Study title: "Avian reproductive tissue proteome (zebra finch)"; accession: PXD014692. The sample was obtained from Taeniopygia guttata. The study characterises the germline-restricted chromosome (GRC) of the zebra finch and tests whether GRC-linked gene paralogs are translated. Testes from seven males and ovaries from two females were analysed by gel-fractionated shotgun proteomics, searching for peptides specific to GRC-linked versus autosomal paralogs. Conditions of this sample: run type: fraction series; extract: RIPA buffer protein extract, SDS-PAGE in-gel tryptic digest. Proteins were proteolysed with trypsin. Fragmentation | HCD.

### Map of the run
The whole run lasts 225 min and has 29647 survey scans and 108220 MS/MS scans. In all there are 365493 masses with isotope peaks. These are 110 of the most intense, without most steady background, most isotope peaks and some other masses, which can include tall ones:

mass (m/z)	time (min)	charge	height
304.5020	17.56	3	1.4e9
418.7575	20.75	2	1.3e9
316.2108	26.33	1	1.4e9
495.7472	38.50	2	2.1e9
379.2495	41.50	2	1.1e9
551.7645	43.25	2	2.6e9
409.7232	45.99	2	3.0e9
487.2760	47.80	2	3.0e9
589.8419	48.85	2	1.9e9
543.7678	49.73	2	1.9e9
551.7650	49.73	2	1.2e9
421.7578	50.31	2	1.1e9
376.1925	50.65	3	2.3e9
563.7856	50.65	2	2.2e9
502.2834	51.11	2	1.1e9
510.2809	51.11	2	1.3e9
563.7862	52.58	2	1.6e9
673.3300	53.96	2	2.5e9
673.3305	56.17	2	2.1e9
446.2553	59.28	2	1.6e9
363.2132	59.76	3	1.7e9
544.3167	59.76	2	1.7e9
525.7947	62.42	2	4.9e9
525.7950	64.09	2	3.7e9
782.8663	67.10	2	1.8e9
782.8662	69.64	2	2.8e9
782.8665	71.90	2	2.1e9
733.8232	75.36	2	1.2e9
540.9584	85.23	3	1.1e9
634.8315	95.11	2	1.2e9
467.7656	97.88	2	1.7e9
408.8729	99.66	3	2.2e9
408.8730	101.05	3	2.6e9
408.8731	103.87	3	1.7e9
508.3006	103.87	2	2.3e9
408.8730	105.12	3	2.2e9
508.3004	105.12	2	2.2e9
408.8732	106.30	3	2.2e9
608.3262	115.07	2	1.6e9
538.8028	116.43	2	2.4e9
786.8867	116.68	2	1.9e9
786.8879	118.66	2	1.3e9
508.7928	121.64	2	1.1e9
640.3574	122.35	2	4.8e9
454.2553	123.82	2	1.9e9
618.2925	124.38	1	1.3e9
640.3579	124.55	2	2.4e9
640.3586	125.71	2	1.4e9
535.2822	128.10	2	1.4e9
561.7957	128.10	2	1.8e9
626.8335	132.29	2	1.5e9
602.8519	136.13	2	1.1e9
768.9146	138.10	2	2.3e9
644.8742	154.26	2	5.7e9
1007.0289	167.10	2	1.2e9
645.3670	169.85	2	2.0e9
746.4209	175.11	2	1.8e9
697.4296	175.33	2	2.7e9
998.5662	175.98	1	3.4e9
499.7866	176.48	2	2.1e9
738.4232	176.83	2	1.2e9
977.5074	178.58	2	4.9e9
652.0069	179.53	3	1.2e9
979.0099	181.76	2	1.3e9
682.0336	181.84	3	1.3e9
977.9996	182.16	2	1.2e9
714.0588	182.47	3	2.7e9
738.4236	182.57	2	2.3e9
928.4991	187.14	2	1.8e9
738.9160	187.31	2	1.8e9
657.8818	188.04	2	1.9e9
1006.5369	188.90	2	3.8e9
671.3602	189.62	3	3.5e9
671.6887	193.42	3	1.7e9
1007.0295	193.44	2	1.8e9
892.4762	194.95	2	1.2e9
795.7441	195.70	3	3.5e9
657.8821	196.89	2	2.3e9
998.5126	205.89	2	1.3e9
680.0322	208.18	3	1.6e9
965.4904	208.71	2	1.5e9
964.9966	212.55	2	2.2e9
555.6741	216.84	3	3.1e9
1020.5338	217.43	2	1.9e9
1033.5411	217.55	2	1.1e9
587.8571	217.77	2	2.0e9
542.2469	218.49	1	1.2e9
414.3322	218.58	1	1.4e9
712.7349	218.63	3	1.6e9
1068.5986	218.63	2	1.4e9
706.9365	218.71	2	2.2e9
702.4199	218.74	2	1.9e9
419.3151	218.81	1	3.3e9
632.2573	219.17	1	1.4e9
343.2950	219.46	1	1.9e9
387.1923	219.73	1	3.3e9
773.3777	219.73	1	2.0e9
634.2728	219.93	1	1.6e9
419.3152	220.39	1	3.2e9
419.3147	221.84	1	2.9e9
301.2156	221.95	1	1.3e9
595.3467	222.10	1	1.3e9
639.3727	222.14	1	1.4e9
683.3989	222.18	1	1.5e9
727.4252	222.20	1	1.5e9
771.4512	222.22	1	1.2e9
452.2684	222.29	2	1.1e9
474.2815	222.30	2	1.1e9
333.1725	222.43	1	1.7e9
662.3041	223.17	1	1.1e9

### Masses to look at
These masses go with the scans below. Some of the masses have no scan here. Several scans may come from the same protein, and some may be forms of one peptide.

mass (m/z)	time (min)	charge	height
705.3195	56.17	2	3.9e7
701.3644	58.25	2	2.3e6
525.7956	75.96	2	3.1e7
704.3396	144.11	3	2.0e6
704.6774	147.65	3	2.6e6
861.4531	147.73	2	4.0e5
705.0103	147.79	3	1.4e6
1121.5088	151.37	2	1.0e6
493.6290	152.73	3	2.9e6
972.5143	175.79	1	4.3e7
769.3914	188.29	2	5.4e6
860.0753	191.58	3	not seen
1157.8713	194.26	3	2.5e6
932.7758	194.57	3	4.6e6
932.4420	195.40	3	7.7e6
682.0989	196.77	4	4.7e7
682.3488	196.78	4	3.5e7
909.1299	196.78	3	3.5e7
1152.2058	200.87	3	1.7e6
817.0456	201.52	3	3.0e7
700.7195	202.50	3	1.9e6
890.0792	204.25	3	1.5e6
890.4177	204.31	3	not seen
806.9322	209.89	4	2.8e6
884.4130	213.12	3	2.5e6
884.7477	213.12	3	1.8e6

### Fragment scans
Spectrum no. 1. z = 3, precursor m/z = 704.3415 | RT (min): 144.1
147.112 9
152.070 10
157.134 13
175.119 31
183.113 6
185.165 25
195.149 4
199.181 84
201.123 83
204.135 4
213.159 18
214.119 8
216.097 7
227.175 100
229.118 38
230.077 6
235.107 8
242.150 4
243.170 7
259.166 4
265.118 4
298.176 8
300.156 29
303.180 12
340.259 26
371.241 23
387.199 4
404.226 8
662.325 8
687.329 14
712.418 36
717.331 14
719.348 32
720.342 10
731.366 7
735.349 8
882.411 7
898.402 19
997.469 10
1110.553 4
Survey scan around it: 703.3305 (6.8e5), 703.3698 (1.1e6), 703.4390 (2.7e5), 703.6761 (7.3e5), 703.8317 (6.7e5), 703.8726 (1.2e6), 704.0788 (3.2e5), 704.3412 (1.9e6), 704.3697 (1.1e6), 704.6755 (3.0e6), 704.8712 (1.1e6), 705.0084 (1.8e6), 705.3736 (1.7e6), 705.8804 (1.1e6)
Best candidate: DIAILQC(cam)HGEM(ox)DPMIPVR, 90%
Annotated peaks: y1 at 175.119; y3 at 371.241; y6 at 712.418; b2 at 229.118; b3 at 300.156; a2 at 201.123

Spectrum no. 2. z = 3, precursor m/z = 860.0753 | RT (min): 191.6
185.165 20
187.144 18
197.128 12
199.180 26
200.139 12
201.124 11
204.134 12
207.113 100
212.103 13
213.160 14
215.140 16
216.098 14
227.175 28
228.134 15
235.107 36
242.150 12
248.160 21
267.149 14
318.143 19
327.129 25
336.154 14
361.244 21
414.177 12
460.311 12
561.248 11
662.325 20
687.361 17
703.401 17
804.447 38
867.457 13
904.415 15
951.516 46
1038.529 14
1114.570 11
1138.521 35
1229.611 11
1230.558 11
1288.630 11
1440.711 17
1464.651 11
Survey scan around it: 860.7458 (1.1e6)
Best candidate: SFTLEFHFEPNDYFTNEVLTK, 99%
Annotated peaks: y2 at 248.160; y3 at 361.244; y4 at 460.311; y6 at 703.401; y7 at 804.447; y8 at 951.516; y9 at 1114.570; y10 at 1229.611; y12 at 1440.711; b2 at 235.107; b3 at 336.154; b9 at 1138.521; b12 at 1464.651; b3-H2O at 318.143; a2 at 207.113; int(VL-CO) at 185.165; int(TL-CO) at 187.144; int(TL-H2O) at 197.128; int(PN) at 212.103; int(VL) at 213.160; int(TL) at 215.140; int(TN) at 216.098; int(PND) at 327.129; int(EFH) at 414.177; int(EFHF) at 561.248

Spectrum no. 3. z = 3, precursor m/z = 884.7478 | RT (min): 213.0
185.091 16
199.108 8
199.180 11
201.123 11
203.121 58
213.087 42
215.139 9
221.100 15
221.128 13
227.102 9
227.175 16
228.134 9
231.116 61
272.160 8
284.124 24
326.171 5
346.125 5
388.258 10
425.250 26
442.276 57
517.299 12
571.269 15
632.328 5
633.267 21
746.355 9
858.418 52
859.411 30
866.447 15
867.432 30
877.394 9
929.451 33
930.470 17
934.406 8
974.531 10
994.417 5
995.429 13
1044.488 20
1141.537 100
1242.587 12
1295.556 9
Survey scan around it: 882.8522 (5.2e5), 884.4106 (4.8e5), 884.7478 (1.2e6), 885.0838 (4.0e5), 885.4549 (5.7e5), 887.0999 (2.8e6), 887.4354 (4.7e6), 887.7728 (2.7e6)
Best candidate: MVMPSWFDLMGLTPDAPEDEAGIK isolated at M+2, 90%
Annotated peaks: y4 at 388.258; y5 at 517.299; y6 at 632.328; y8 at 858.418; y9 at 929.451; y10 at 1044.488; y11 at 1141.537; y11^2+ at 571.269; y12 at 1242.587; b2 at 231.116; b8 at 994.417; b11 at 1295.556; a2 at 203.121; int(PS) at 185.091; int(TP) at 199.108; int(PD) at 213.087; int(LT) at 215.139; int(PE) at 227.102; int(GLT) at 272.160; int(PDA) at 284.124; int(PSWFD) at 633.267; int(PSWFDL) at 746.355; b8 M+1 at 995.429

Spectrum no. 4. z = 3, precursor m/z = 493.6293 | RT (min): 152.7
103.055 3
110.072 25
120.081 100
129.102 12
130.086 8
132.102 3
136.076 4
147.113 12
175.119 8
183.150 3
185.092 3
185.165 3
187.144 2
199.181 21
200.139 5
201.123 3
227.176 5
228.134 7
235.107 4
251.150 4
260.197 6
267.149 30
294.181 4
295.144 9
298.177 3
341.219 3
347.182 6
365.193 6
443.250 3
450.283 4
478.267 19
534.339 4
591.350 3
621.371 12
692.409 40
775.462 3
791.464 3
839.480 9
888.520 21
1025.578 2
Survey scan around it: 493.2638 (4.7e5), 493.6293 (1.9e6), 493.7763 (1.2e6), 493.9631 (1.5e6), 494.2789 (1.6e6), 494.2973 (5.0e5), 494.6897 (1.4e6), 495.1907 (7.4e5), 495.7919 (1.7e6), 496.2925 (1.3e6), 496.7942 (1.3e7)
Best candidate: ILNIHPSLLPSFK, 99%
Annotated peaks: y1 at 147.113; y2 at 294.181; y4 at 478.267; y7 at 791.464; y9 at 1025.578; b2 at 227.176; b3 at 341.219; b8 at 888.520; y1-H2O at 129.102; y1-NH3 at 130.086; a2 at 199.181; int(PS) at 185.092; int(LN-CO) at 200.139; int(SL) at 201.123; int(LN) at 228.134; int(SF) at 235.107; int(IH) at 251.150; int(PSL) at 298.177; int(NIH) at 365.193; imm H at 110.072; imm F at 120.081

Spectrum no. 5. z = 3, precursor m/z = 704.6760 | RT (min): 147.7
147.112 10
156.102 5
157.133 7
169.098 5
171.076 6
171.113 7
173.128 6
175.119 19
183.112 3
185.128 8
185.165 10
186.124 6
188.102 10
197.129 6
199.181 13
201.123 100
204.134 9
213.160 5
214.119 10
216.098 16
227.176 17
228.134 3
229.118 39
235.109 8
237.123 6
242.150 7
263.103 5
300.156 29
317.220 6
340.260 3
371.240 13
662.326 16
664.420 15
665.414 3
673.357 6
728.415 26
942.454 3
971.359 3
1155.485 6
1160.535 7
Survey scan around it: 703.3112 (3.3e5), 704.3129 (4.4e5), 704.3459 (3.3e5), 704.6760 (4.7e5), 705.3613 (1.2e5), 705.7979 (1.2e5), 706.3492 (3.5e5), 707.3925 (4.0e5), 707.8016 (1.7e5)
Best candidate: DIAILQC(cam)HGEMDPM(ox)IPVR isolated at M+1, 65%
Annotated peaks: y1 at 175.119; y3 at 371.240; y3^2+ at 186.124; y6 at 728.415; y10 at 1160.535; b2 at 229.118; b3 at 300.156; a2 at 201.123; int(IA-CO) at 157.133; int(IA) at 185.128; int(PV) at 197.129; int(IL-CO) at 199.181; int(IL) at 227.176; int(LQ) at 242.150

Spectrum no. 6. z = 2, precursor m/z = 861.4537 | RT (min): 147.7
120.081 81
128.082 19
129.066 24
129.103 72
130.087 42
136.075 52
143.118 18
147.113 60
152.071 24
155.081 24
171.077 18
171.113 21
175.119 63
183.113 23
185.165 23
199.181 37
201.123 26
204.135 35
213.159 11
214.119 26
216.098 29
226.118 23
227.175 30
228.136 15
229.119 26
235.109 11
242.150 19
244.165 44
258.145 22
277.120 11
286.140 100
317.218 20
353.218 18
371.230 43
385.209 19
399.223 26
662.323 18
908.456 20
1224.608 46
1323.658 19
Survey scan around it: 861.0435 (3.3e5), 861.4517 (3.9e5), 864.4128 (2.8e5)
Best candidate: no peptide assigned

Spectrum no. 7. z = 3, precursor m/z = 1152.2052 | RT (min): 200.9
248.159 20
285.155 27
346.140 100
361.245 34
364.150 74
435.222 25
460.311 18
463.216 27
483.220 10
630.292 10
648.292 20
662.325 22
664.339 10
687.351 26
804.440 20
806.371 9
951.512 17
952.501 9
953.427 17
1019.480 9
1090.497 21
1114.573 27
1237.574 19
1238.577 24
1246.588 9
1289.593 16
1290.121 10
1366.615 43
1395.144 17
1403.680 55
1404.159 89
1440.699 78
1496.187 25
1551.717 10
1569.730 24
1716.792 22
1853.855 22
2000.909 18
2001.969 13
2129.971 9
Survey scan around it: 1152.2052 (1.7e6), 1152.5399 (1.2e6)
Best candidate: FSEVGQPMSFTLEFHFEPNDYFTNEVLTK isolated at M+1, 99%
Annotated peaks: y2 at 248.159; y3 at 361.245; y4 at 460.311; y7 at 804.440; y8 at 951.512; y9 at 1114.573; y12 at 1440.699; y13 at 1569.730; y14 at 1716.792; y15 at 1853.855; y16 at 2000.909; y17 at 2129.971; y21^2+ at 1289.593; y25^2+ at 1496.187; b3 at 364.150; b4 at 463.216; b6 at 648.292; y13-H2O at 1551.717; y20-NH3^2+ at 1237.574; y23-NH3^2+ at 1395.144; b3-H2O at 346.140; b6-H2O at 630.292; a4 at 435.222; int(VGQ) at 285.155

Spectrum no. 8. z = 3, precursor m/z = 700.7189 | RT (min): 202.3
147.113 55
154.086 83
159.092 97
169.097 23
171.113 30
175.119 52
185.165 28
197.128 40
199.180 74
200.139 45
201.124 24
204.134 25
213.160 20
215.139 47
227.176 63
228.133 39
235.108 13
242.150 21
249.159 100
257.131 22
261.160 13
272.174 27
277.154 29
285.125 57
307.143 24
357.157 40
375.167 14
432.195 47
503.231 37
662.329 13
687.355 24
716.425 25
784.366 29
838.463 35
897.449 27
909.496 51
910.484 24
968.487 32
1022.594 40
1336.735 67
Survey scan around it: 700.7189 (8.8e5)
Best candidate: LYSTWIGGSILASLDTFKK, 90%
Annotated peaks: y1 at 147.113; y7 at 838.463; y8 at 909.496; y9 at 1022.594; y13 at 1336.735; b2 at 277.154; y14-H2O^2+ at 716.425; a2 at 249.159; int(IGG) at 228.133; int(STW-H2O) at 357.157; int(STW) at 375.167; imm W at 159.092

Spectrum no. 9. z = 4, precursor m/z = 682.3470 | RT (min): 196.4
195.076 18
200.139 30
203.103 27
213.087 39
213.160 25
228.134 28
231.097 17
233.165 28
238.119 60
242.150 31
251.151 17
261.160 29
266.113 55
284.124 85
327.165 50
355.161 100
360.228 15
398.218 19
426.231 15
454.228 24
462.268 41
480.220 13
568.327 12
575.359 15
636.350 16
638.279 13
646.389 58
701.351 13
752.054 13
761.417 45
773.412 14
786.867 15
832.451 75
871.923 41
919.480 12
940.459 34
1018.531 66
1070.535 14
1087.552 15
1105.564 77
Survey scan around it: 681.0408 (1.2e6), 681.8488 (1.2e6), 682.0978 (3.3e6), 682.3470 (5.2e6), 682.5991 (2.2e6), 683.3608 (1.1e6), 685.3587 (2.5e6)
Best candidate: ETAAVIFLHGLGDTGHSWADALSSIR isolated at M+2, 90%
Annotated peaks: y4 at 462.268; y5 at 575.359; y6 at 646.389; y7 at 761.417; y8 at 832.451; y9 at 1018.531; y10 at 1105.564; y15^2+ at 786.867; y17^2+ at 871.923; y18^2+ at 940.459; y20^2+ at 1070.535; b2 at 231.097; y10-H2O at 1087.552; b2-H2O at 213.087; b3-H2O at 284.124; b4-H2O at 355.161; b5-H2O at 454.228; a2 at 203.103; int(VI) at 213.160; int(GLG) at 228.134; int(IF-CO) at 233.165; int(AAV) at 242.150; int(LH) at 251.151; int(IF) at 261.160; int(VIF) at 360.228; int(FLH) at 398.218

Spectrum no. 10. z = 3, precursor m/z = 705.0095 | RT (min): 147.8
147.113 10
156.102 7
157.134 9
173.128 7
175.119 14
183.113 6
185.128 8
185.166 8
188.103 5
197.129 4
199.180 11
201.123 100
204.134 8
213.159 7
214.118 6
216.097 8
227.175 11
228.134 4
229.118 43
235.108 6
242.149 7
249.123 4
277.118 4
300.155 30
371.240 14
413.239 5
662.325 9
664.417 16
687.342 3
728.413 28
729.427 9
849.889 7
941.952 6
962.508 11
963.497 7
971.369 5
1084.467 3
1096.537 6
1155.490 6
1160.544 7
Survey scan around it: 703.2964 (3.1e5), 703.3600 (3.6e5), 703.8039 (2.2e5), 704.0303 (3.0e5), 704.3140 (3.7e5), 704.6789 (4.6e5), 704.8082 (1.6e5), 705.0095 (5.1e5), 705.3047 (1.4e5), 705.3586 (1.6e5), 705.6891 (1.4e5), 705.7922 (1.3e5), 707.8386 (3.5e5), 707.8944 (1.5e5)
Best candidate: DIAILQC(cam)HGEMDPM(ox)IPVR isolated at M+2, 85%
Annotated peaks: y1 at 175.119; y3 at 371.240; y6 at 728.413; y10 at 1160.544; y14^2+ at 849.889; y16^2+ at 941.952; b2 at 229.118; b3 at 300.155; b4 at 413.239; y6-CH4SO at 664.417; a2 at 201.123; int(IA-CO) at 157.134; int(IA) at 185.128; int(PV) at 197.129; int(IL-CO) at 199.180; int(IL) at 227.175; int(LQ) at 242.149

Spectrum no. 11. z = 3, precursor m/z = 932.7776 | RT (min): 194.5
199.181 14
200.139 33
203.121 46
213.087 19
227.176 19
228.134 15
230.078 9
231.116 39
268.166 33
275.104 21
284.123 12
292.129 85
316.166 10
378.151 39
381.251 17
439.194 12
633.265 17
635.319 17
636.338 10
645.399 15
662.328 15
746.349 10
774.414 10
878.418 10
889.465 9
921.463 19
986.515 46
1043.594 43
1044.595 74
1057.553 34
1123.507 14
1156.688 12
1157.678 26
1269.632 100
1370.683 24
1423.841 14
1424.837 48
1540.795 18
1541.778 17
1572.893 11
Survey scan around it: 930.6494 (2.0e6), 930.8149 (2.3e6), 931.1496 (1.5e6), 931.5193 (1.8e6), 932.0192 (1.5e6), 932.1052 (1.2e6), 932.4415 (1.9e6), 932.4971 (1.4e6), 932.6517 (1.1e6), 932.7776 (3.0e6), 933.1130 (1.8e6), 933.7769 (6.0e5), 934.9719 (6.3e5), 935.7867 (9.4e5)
Best candidate: MVM(ox)PSWFDLMGLTPDAPEDEAGIKK isolated at M+2, 85%
Annotated peaks: y6 at 645.399; y8 at 889.465; y9 at 986.515; y10 at 1057.553; y12 at 1269.632; y12^2+ at 635.319; y13 at 1370.683; y15 at 1540.795; b2 at 231.116; b3 at 378.151; b9 at 1123.507; a2 at 203.121; int(PDA) at 284.123; int(PSWFD) at 633.265; int(PSWFDL) at 746.349

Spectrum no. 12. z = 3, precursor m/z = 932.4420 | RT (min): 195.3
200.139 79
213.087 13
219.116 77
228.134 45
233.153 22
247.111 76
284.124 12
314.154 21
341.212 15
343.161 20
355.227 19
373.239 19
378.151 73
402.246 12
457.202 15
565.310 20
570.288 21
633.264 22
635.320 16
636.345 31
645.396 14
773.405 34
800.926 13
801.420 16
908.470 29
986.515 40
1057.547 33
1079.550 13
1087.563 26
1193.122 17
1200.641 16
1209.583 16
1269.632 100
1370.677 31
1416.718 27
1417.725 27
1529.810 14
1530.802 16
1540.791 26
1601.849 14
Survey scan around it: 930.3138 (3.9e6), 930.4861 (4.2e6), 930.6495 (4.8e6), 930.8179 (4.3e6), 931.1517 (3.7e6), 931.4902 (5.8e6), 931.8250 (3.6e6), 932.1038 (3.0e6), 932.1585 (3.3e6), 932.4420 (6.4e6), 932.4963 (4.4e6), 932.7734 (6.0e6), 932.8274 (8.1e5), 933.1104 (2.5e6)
Best candidate: M(ox)VMPSWFDLMGLTPDAPEDEAGIKK isolated at M+1, 90%
Annotated peaks: y6 at 645.396; y9 at 986.515; y10 at 1057.547; y12 at 1269.632; y12^2+ at 635.320; y13 at 1370.677; y15 at 1540.791; b2 at 247.111; b3 at 378.151; b3-CH4SO at 314.154; a2 at 219.116; int(PD) at 213.087; int(PDA) at 284.124; int(PSWFD) at 633.264

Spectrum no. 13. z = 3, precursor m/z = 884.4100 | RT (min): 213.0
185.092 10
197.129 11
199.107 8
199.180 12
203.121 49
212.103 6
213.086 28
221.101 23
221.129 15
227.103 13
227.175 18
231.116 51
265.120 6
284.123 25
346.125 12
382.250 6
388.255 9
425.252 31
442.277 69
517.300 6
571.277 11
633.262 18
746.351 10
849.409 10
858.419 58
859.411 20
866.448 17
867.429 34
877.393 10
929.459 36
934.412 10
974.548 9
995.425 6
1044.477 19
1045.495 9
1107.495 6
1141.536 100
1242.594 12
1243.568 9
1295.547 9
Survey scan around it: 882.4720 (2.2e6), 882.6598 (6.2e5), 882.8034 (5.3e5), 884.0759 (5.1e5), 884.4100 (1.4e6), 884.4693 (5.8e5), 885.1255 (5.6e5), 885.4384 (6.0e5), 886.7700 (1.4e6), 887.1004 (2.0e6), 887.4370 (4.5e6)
Best candidate: MVMPSWFDLMGLTPDAPEDEAGIK isolated at M+1, 90%
Annotated peaks: y4 at 388.255; y5 at 517.300; y8 at 858.419; y9 at 929.459; y10 at 1044.477; y11 at 1141.536; y11^2+ at 571.277; y12 at 1242.594; b2 at 231.116; b9 at 1107.495; b11 at 1295.547; a2 at 203.121; int(PS) at 185.092; int(TP) at 199.107; int(PD) at 213.086; int(PE) at 227.103; int(PDA) at 284.123; int(PSWFD) at 633.262; int(PSWFDL) at 746.351

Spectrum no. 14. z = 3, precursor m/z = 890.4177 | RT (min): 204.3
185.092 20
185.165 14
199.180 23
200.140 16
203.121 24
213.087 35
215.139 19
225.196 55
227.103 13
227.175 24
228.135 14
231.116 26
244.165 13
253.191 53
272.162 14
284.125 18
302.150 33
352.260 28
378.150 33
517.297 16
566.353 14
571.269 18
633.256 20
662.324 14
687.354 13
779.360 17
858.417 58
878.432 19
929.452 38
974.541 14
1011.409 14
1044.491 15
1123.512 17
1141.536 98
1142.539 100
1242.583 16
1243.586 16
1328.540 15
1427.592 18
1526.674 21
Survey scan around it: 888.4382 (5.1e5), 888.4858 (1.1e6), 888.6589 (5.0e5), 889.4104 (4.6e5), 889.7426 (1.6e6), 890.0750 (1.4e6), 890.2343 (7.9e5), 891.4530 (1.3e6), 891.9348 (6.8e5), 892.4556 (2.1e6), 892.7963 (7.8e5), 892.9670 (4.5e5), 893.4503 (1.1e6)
Best candidate: MVM(ox)PSWFDLMGLTPDAPEDEAGIK isolated at M+3, 80%
Annotated peaks: y5 at 517.297; y8 at 858.417; y9 at 929.452; y10 at 1044.491; y11 at 1141.536; y11^2+ at 571.269; y12 at 1242.583; b2 at 231.116; b3 at 378.150; a2 at 203.121; int(GLT) at 272.162; int(PDA) at 284.125; int(LMG) at 302.150; y11 M+1 at 1142.539; y12 M+1 at 1243.586

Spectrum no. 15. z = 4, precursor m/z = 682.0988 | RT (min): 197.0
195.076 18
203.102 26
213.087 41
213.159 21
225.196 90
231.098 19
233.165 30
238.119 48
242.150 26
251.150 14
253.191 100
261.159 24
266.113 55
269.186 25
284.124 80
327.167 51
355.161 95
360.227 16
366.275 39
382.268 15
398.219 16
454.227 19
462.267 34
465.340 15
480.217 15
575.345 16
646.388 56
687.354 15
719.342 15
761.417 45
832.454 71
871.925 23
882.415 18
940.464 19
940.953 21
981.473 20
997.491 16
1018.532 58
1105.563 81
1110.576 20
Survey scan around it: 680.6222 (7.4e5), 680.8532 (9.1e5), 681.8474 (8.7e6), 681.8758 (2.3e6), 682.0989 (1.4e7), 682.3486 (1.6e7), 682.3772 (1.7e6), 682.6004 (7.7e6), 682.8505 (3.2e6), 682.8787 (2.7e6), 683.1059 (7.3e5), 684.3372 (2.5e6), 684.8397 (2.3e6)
Best candidate: ETAAVIFLHGLGDTGHSWADALSSIR isolated at M+1, 90%
Annotated peaks: y4 at 462.267; y5 at 575.345; y6 at 646.388; y7 at 761.417; y8 at 832.454; y9 at 1018.532; y10 at 1105.563; y17^2+ at 871.925; y18^2+ at 940.464; b2 at 231.098; b2-H2O at 213.087; b3-H2O at 284.124; b4-H2O at 355.161; b5-H2O at 454.227; a2 at 203.102; int(VI) at 213.159; int(IF-CO) at 233.165; int(AAV) at 242.150; int(LH) at 251.150; int(IF) at 261.159; int(VIF) at 360.227; int(FLH) at 398.219

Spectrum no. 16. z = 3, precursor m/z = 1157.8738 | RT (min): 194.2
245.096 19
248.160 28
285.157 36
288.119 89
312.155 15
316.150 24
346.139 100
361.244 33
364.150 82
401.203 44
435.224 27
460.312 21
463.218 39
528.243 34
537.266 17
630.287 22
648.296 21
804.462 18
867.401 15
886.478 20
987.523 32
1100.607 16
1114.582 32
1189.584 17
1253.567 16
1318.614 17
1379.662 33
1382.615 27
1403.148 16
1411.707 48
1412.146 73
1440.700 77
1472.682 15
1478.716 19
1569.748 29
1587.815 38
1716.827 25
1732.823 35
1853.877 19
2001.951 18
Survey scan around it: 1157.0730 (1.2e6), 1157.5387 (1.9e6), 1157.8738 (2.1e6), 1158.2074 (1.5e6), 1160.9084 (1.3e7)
Best candidate: FSEVGQPM(ox)SFTLEFHFEPNDYFTNEVLTK isolated at M+2, 85%
Annotated peaks: y2 at 248.160; y3 at 361.244; y4 at 460.312; y9 at 1114.582; y12 at 1440.700; y13 at 1569.748; y14 at 1716.827; y15 at 1853.877; b3 at 364.150; b4 at 463.218; b6 at 648.296; y23-NH3^2+ at 1403.148; b3-H2O at 346.139; b6-H2O at 630.287; a4 at 435.224; int(PM(ox)) at 245.096; int(VGQ) at 285.157; int(SEV) at 316.150

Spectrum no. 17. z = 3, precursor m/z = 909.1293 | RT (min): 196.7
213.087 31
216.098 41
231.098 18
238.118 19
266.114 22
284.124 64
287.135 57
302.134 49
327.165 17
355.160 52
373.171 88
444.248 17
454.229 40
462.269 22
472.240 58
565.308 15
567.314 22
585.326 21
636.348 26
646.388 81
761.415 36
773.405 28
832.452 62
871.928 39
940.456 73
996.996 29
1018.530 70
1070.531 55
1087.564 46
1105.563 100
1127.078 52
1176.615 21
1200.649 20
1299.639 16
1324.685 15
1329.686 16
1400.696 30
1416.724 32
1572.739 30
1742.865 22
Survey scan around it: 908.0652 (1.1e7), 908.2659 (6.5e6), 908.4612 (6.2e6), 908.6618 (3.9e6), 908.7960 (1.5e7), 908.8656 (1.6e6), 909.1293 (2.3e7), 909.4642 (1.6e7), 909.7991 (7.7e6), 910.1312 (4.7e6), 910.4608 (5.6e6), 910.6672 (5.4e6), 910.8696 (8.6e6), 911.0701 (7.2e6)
Best candidate: ETAAVIFLHGLGDTGHSWADALSSIR isolated at M+1, 99%
Annotated peaks: y4 at 462.269; y6 at 646.388; y7 at 761.415; y8 at 832.452; y9 at 1018.530; y10 at 1105.563; y12 at 1299.639; y13 at 1400.696; y15 at 1572.739; y17^2+ at 871.928; y18^2+ at 940.456; y19^2+ at 996.996; y20^2+ at 1070.531; y21^2+ at 1127.078; y22^2+ at 1176.615; b2 at 231.098; b3 at 302.134; b4 at 373.171; b5 at 472.240; b6 at 585.326; b13 at 1324.685; b2-H2O at 213.087; b3-H2O at 284.124; b4-H2O at 355.160; b5-H2O at 454.229; b6-H2O at 567.314; a5 at 444.248

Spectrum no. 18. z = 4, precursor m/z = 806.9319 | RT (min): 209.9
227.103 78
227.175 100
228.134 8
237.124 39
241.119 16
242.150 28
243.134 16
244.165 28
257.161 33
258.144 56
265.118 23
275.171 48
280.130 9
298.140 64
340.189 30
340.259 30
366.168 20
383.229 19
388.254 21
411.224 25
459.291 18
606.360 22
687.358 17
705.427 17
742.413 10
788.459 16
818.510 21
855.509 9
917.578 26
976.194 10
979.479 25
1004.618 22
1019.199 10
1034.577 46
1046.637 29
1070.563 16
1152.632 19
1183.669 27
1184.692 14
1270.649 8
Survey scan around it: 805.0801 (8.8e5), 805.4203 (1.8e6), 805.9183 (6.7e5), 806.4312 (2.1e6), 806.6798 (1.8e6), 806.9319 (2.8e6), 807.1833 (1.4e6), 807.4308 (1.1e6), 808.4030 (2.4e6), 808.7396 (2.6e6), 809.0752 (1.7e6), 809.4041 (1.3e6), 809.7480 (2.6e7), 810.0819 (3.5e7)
Best candidate: APELLFRPDLIGEEC(cam)EGLHEVLVFAIQK isolated at M+2, 90%
Annotated peaks: y2 at 275.171; y3 at 388.254; y4 at 459.291; y5 at 606.360; y6 at 705.427; y7 at 818.510; y8 at 917.578; y10 at 1183.669; y17^2+ at 979.479; b3 at 298.140; b4 at 411.224; b10 at 1152.632; y2-H2O at 257.161; y2-NH3 at 258.144; b3-H2O at 280.130; a4 at 383.229

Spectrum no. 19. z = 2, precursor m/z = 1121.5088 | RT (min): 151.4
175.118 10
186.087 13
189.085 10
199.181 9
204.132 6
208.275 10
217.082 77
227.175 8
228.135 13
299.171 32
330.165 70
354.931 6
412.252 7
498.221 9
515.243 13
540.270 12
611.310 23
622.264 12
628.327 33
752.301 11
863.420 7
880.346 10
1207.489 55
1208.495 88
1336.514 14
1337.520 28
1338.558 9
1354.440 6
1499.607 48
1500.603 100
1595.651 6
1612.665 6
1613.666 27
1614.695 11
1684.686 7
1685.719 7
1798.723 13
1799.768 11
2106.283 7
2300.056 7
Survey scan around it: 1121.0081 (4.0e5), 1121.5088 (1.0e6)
Best candidate: SEIINAIYEPTEEEC(cam)EWK isolated at M+2, 90%
Annotated peaks: y4 at 622.264; y6 at 880.346; y9 at 1207.489; y11 at 1499.607; y12 at 1612.665; b2 at 217.082; b3 at 330.165; b6 at 628.327; y12-NH3 at 1595.651; b5-NH3 at 540.270; a2 at 189.085; int(NA) at 186.087; int(II-CO) at 199.181; int(II) at 227.175; int(IN) at 228.135; int(INA) at 299.171; int(IINA) at 412.252; y9 M+1 at 1208.495; y11 M+1 at 1500.603; y12 M+1 at 1613.666

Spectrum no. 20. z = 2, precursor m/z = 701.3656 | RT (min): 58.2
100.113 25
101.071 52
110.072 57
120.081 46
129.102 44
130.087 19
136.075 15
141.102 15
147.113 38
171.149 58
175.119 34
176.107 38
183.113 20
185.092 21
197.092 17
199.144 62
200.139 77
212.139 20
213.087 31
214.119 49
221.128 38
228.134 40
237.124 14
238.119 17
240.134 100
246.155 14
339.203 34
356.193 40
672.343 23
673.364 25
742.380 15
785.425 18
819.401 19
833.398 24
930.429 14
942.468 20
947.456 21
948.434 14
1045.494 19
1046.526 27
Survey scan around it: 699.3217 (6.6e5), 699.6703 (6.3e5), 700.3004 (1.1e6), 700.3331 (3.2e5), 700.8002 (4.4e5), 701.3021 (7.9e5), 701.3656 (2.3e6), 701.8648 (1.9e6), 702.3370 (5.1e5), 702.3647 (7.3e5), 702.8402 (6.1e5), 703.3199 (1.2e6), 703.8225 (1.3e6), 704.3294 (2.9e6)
Best candidate: NLQVQC(cam)AQIEAK, 90%
Annotated peaks: y1 at 147.113; y7 at 819.401; y8 at 947.456; y9 at 1046.526; b2 at 228.134; b3 at 356.193; y1-H2O at 129.102; y1-NH3 at 130.087; y8-NH3 at 930.429; a2 at 200.139; imm Q at 101.071

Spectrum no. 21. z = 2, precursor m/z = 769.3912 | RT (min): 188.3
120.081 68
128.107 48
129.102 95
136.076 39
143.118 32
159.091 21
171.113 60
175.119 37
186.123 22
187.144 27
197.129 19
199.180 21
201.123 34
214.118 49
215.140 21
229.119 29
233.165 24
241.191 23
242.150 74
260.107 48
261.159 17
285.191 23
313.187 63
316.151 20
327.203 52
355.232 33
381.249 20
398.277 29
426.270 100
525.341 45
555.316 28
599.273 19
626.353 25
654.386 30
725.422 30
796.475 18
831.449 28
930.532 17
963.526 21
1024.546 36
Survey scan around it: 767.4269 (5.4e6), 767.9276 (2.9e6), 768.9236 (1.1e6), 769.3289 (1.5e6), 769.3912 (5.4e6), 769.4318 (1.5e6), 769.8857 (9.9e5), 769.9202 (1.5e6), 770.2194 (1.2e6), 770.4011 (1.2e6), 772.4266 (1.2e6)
Best candidate: SDLYEVMQAVINR, 90%
Annotated peaks: y1 at 175.119; y7 at 831.449; y8 at 930.532; b3 at 316.151; y5-NH3 at 555.316; imm Y at 136.076

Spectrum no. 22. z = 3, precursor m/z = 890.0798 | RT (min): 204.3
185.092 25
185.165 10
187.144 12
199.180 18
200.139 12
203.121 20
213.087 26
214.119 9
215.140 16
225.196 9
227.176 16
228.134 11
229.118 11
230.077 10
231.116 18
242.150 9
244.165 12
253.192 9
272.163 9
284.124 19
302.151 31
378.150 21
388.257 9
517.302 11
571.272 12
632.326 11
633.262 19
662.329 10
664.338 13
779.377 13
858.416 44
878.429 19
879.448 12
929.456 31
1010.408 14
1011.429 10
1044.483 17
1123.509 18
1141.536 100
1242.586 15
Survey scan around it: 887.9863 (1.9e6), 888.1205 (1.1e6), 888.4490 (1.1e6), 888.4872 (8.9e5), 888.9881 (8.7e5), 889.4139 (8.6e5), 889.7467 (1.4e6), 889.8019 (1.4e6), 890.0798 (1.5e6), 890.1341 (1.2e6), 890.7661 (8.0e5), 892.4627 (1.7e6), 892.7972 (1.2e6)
Best candidate: MVM(ox)PSWFDLMGLTPDAPEDEAGIK isolated at M+2, 90% / M(ox)VMPSWFDLMGLTPDAPEDEAGIK isolated at M+2, 5%
Annotated peaks (first sequence): y4 at 388.257; y5 at 517.302; y6 at 632.326; y8 at 858.416; y9 at 929.456; y10 at 1044.483; y11 at 1141.536; y11^2+ at 571.272; y12 at 1242.586; b2 at 231.116; b3 at 378.150; b8 at 1010.408; a2 at 203.121; int(PS) at 185.092; int(LT-CO) at 187.144; int(PD) at 213.087; int(LT) at 215.140; int(DL) at 229.118; int(AGI) at 242.150; int(PDA) at 284.124; int(LMG) at 302.151; int(PSWFD) at 633.262

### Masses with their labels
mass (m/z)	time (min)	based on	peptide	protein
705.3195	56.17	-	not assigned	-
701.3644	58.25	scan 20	NLQVQC(cam)AQIEAK	NAP1L1
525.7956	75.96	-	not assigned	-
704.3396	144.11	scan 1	DIAILQC(cam)HGEM(ox)DPMIPVR	LYPLA2
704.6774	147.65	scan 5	DIAILQC(cam)HGEMDPM(ox)IPVR isolated at M+1 (uncertain)	LYPLA2, if the peptide is right
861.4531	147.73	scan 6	not assigned	-
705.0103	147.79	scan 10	DIAILQC(cam)HGEMDPM(ox)IPVR isolated at M+2	LYPLA2
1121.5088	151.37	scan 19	SEIINAIYEPTEEEC(cam)EWK isolated at M+2	NAP1L1
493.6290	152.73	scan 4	ILNIHPSLLPSFK	GART
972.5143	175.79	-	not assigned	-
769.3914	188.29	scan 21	SDLYEVMQAVINR	GART
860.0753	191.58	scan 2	SFTLEFHFEPNDYFTNEVLTK	NAP1L1
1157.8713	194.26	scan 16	FSEVGQPM(ox)SFTLEFHFEPNDYFTNEVLTK isolated at M+2	NAP1L1
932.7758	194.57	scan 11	MVM(ox)PSWFDLMGLTPDAPEDEAGIKK isolated at M+2	LYPLA2
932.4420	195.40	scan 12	M(ox)VMPSWFDLMGLTPDAPEDEAGIKK isolated at M+1	LYPLA2
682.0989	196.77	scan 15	ETAAVIFLHGLGDTGHSWADALSSIR isolated at M+1	LYPLA2
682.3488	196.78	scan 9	ETAAVIFLHGLGDTGHSWADALSSIR isolated at M+2	LYPLA2
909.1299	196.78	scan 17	ETAAVIFLHGLGDTGHSWADALSSIR isolated at M+1	LYPLA2
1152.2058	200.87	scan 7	FSEVGQPMSFTLEFHFEPNDYFTNEVLTK isolated at M+1	NAP1L1
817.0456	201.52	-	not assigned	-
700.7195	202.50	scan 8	LYSTWIGGSILASLDTFKK	ACTR1A
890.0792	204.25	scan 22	MVM(ox)PSWFDLMGLTPDAPEDEAGIK isolated at M+2 (site uncertain)	LYPLA2
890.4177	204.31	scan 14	MVM(ox)PSWFDLMGLTPDAPEDEAGIK isolated at M+3 (uncertain)	LYPLA2, if the peptide is right
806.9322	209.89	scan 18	APELLFRPDLIGEEC(cam)EGLHEVLVFAIQK isolated at M+2	ACTR1A
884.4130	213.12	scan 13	MVMPSWFDLMGLTPDAPEDEAGIK isolated at M+1	LYPLA2
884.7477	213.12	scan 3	MVMPSWFDLMGLTPDAPEDEAGIK isolated at M+2	LYPLA2

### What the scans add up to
- Scans 1, 3, 9, 10, 11, 12, 13, 15, 17 and 22: 4 peptides of palmitoyl-protein hydrolase (LYPLA2, H0YSH6). These scans cover residues 23-48, 70-94 and 166-183 of its 260 residues. Scans 5 and 14 may belong here too.
- Scans 2, 7, 16, 19 and 20: 4 peptides of Nucleosome assembly protein 1 like 1 (NAP1L1, A0A674GVY1). These scans cover residues 84-95, 119-136 and 204-232 of its 423 residues.
- Scans 4 and 21: 2 peptides of Trifunctional purine biosynthetic protein adenosine-3 (GART, A0A674H3D8). These scans cover residues 354-366 and 954-966 of its 1050 residues.
- Scans 8 and 18: 2 peptides of Actin related protein 1A (ACTR1A, A0A674GAR7). These scans cover residues 258-285 and 337-355 of its 452 residues.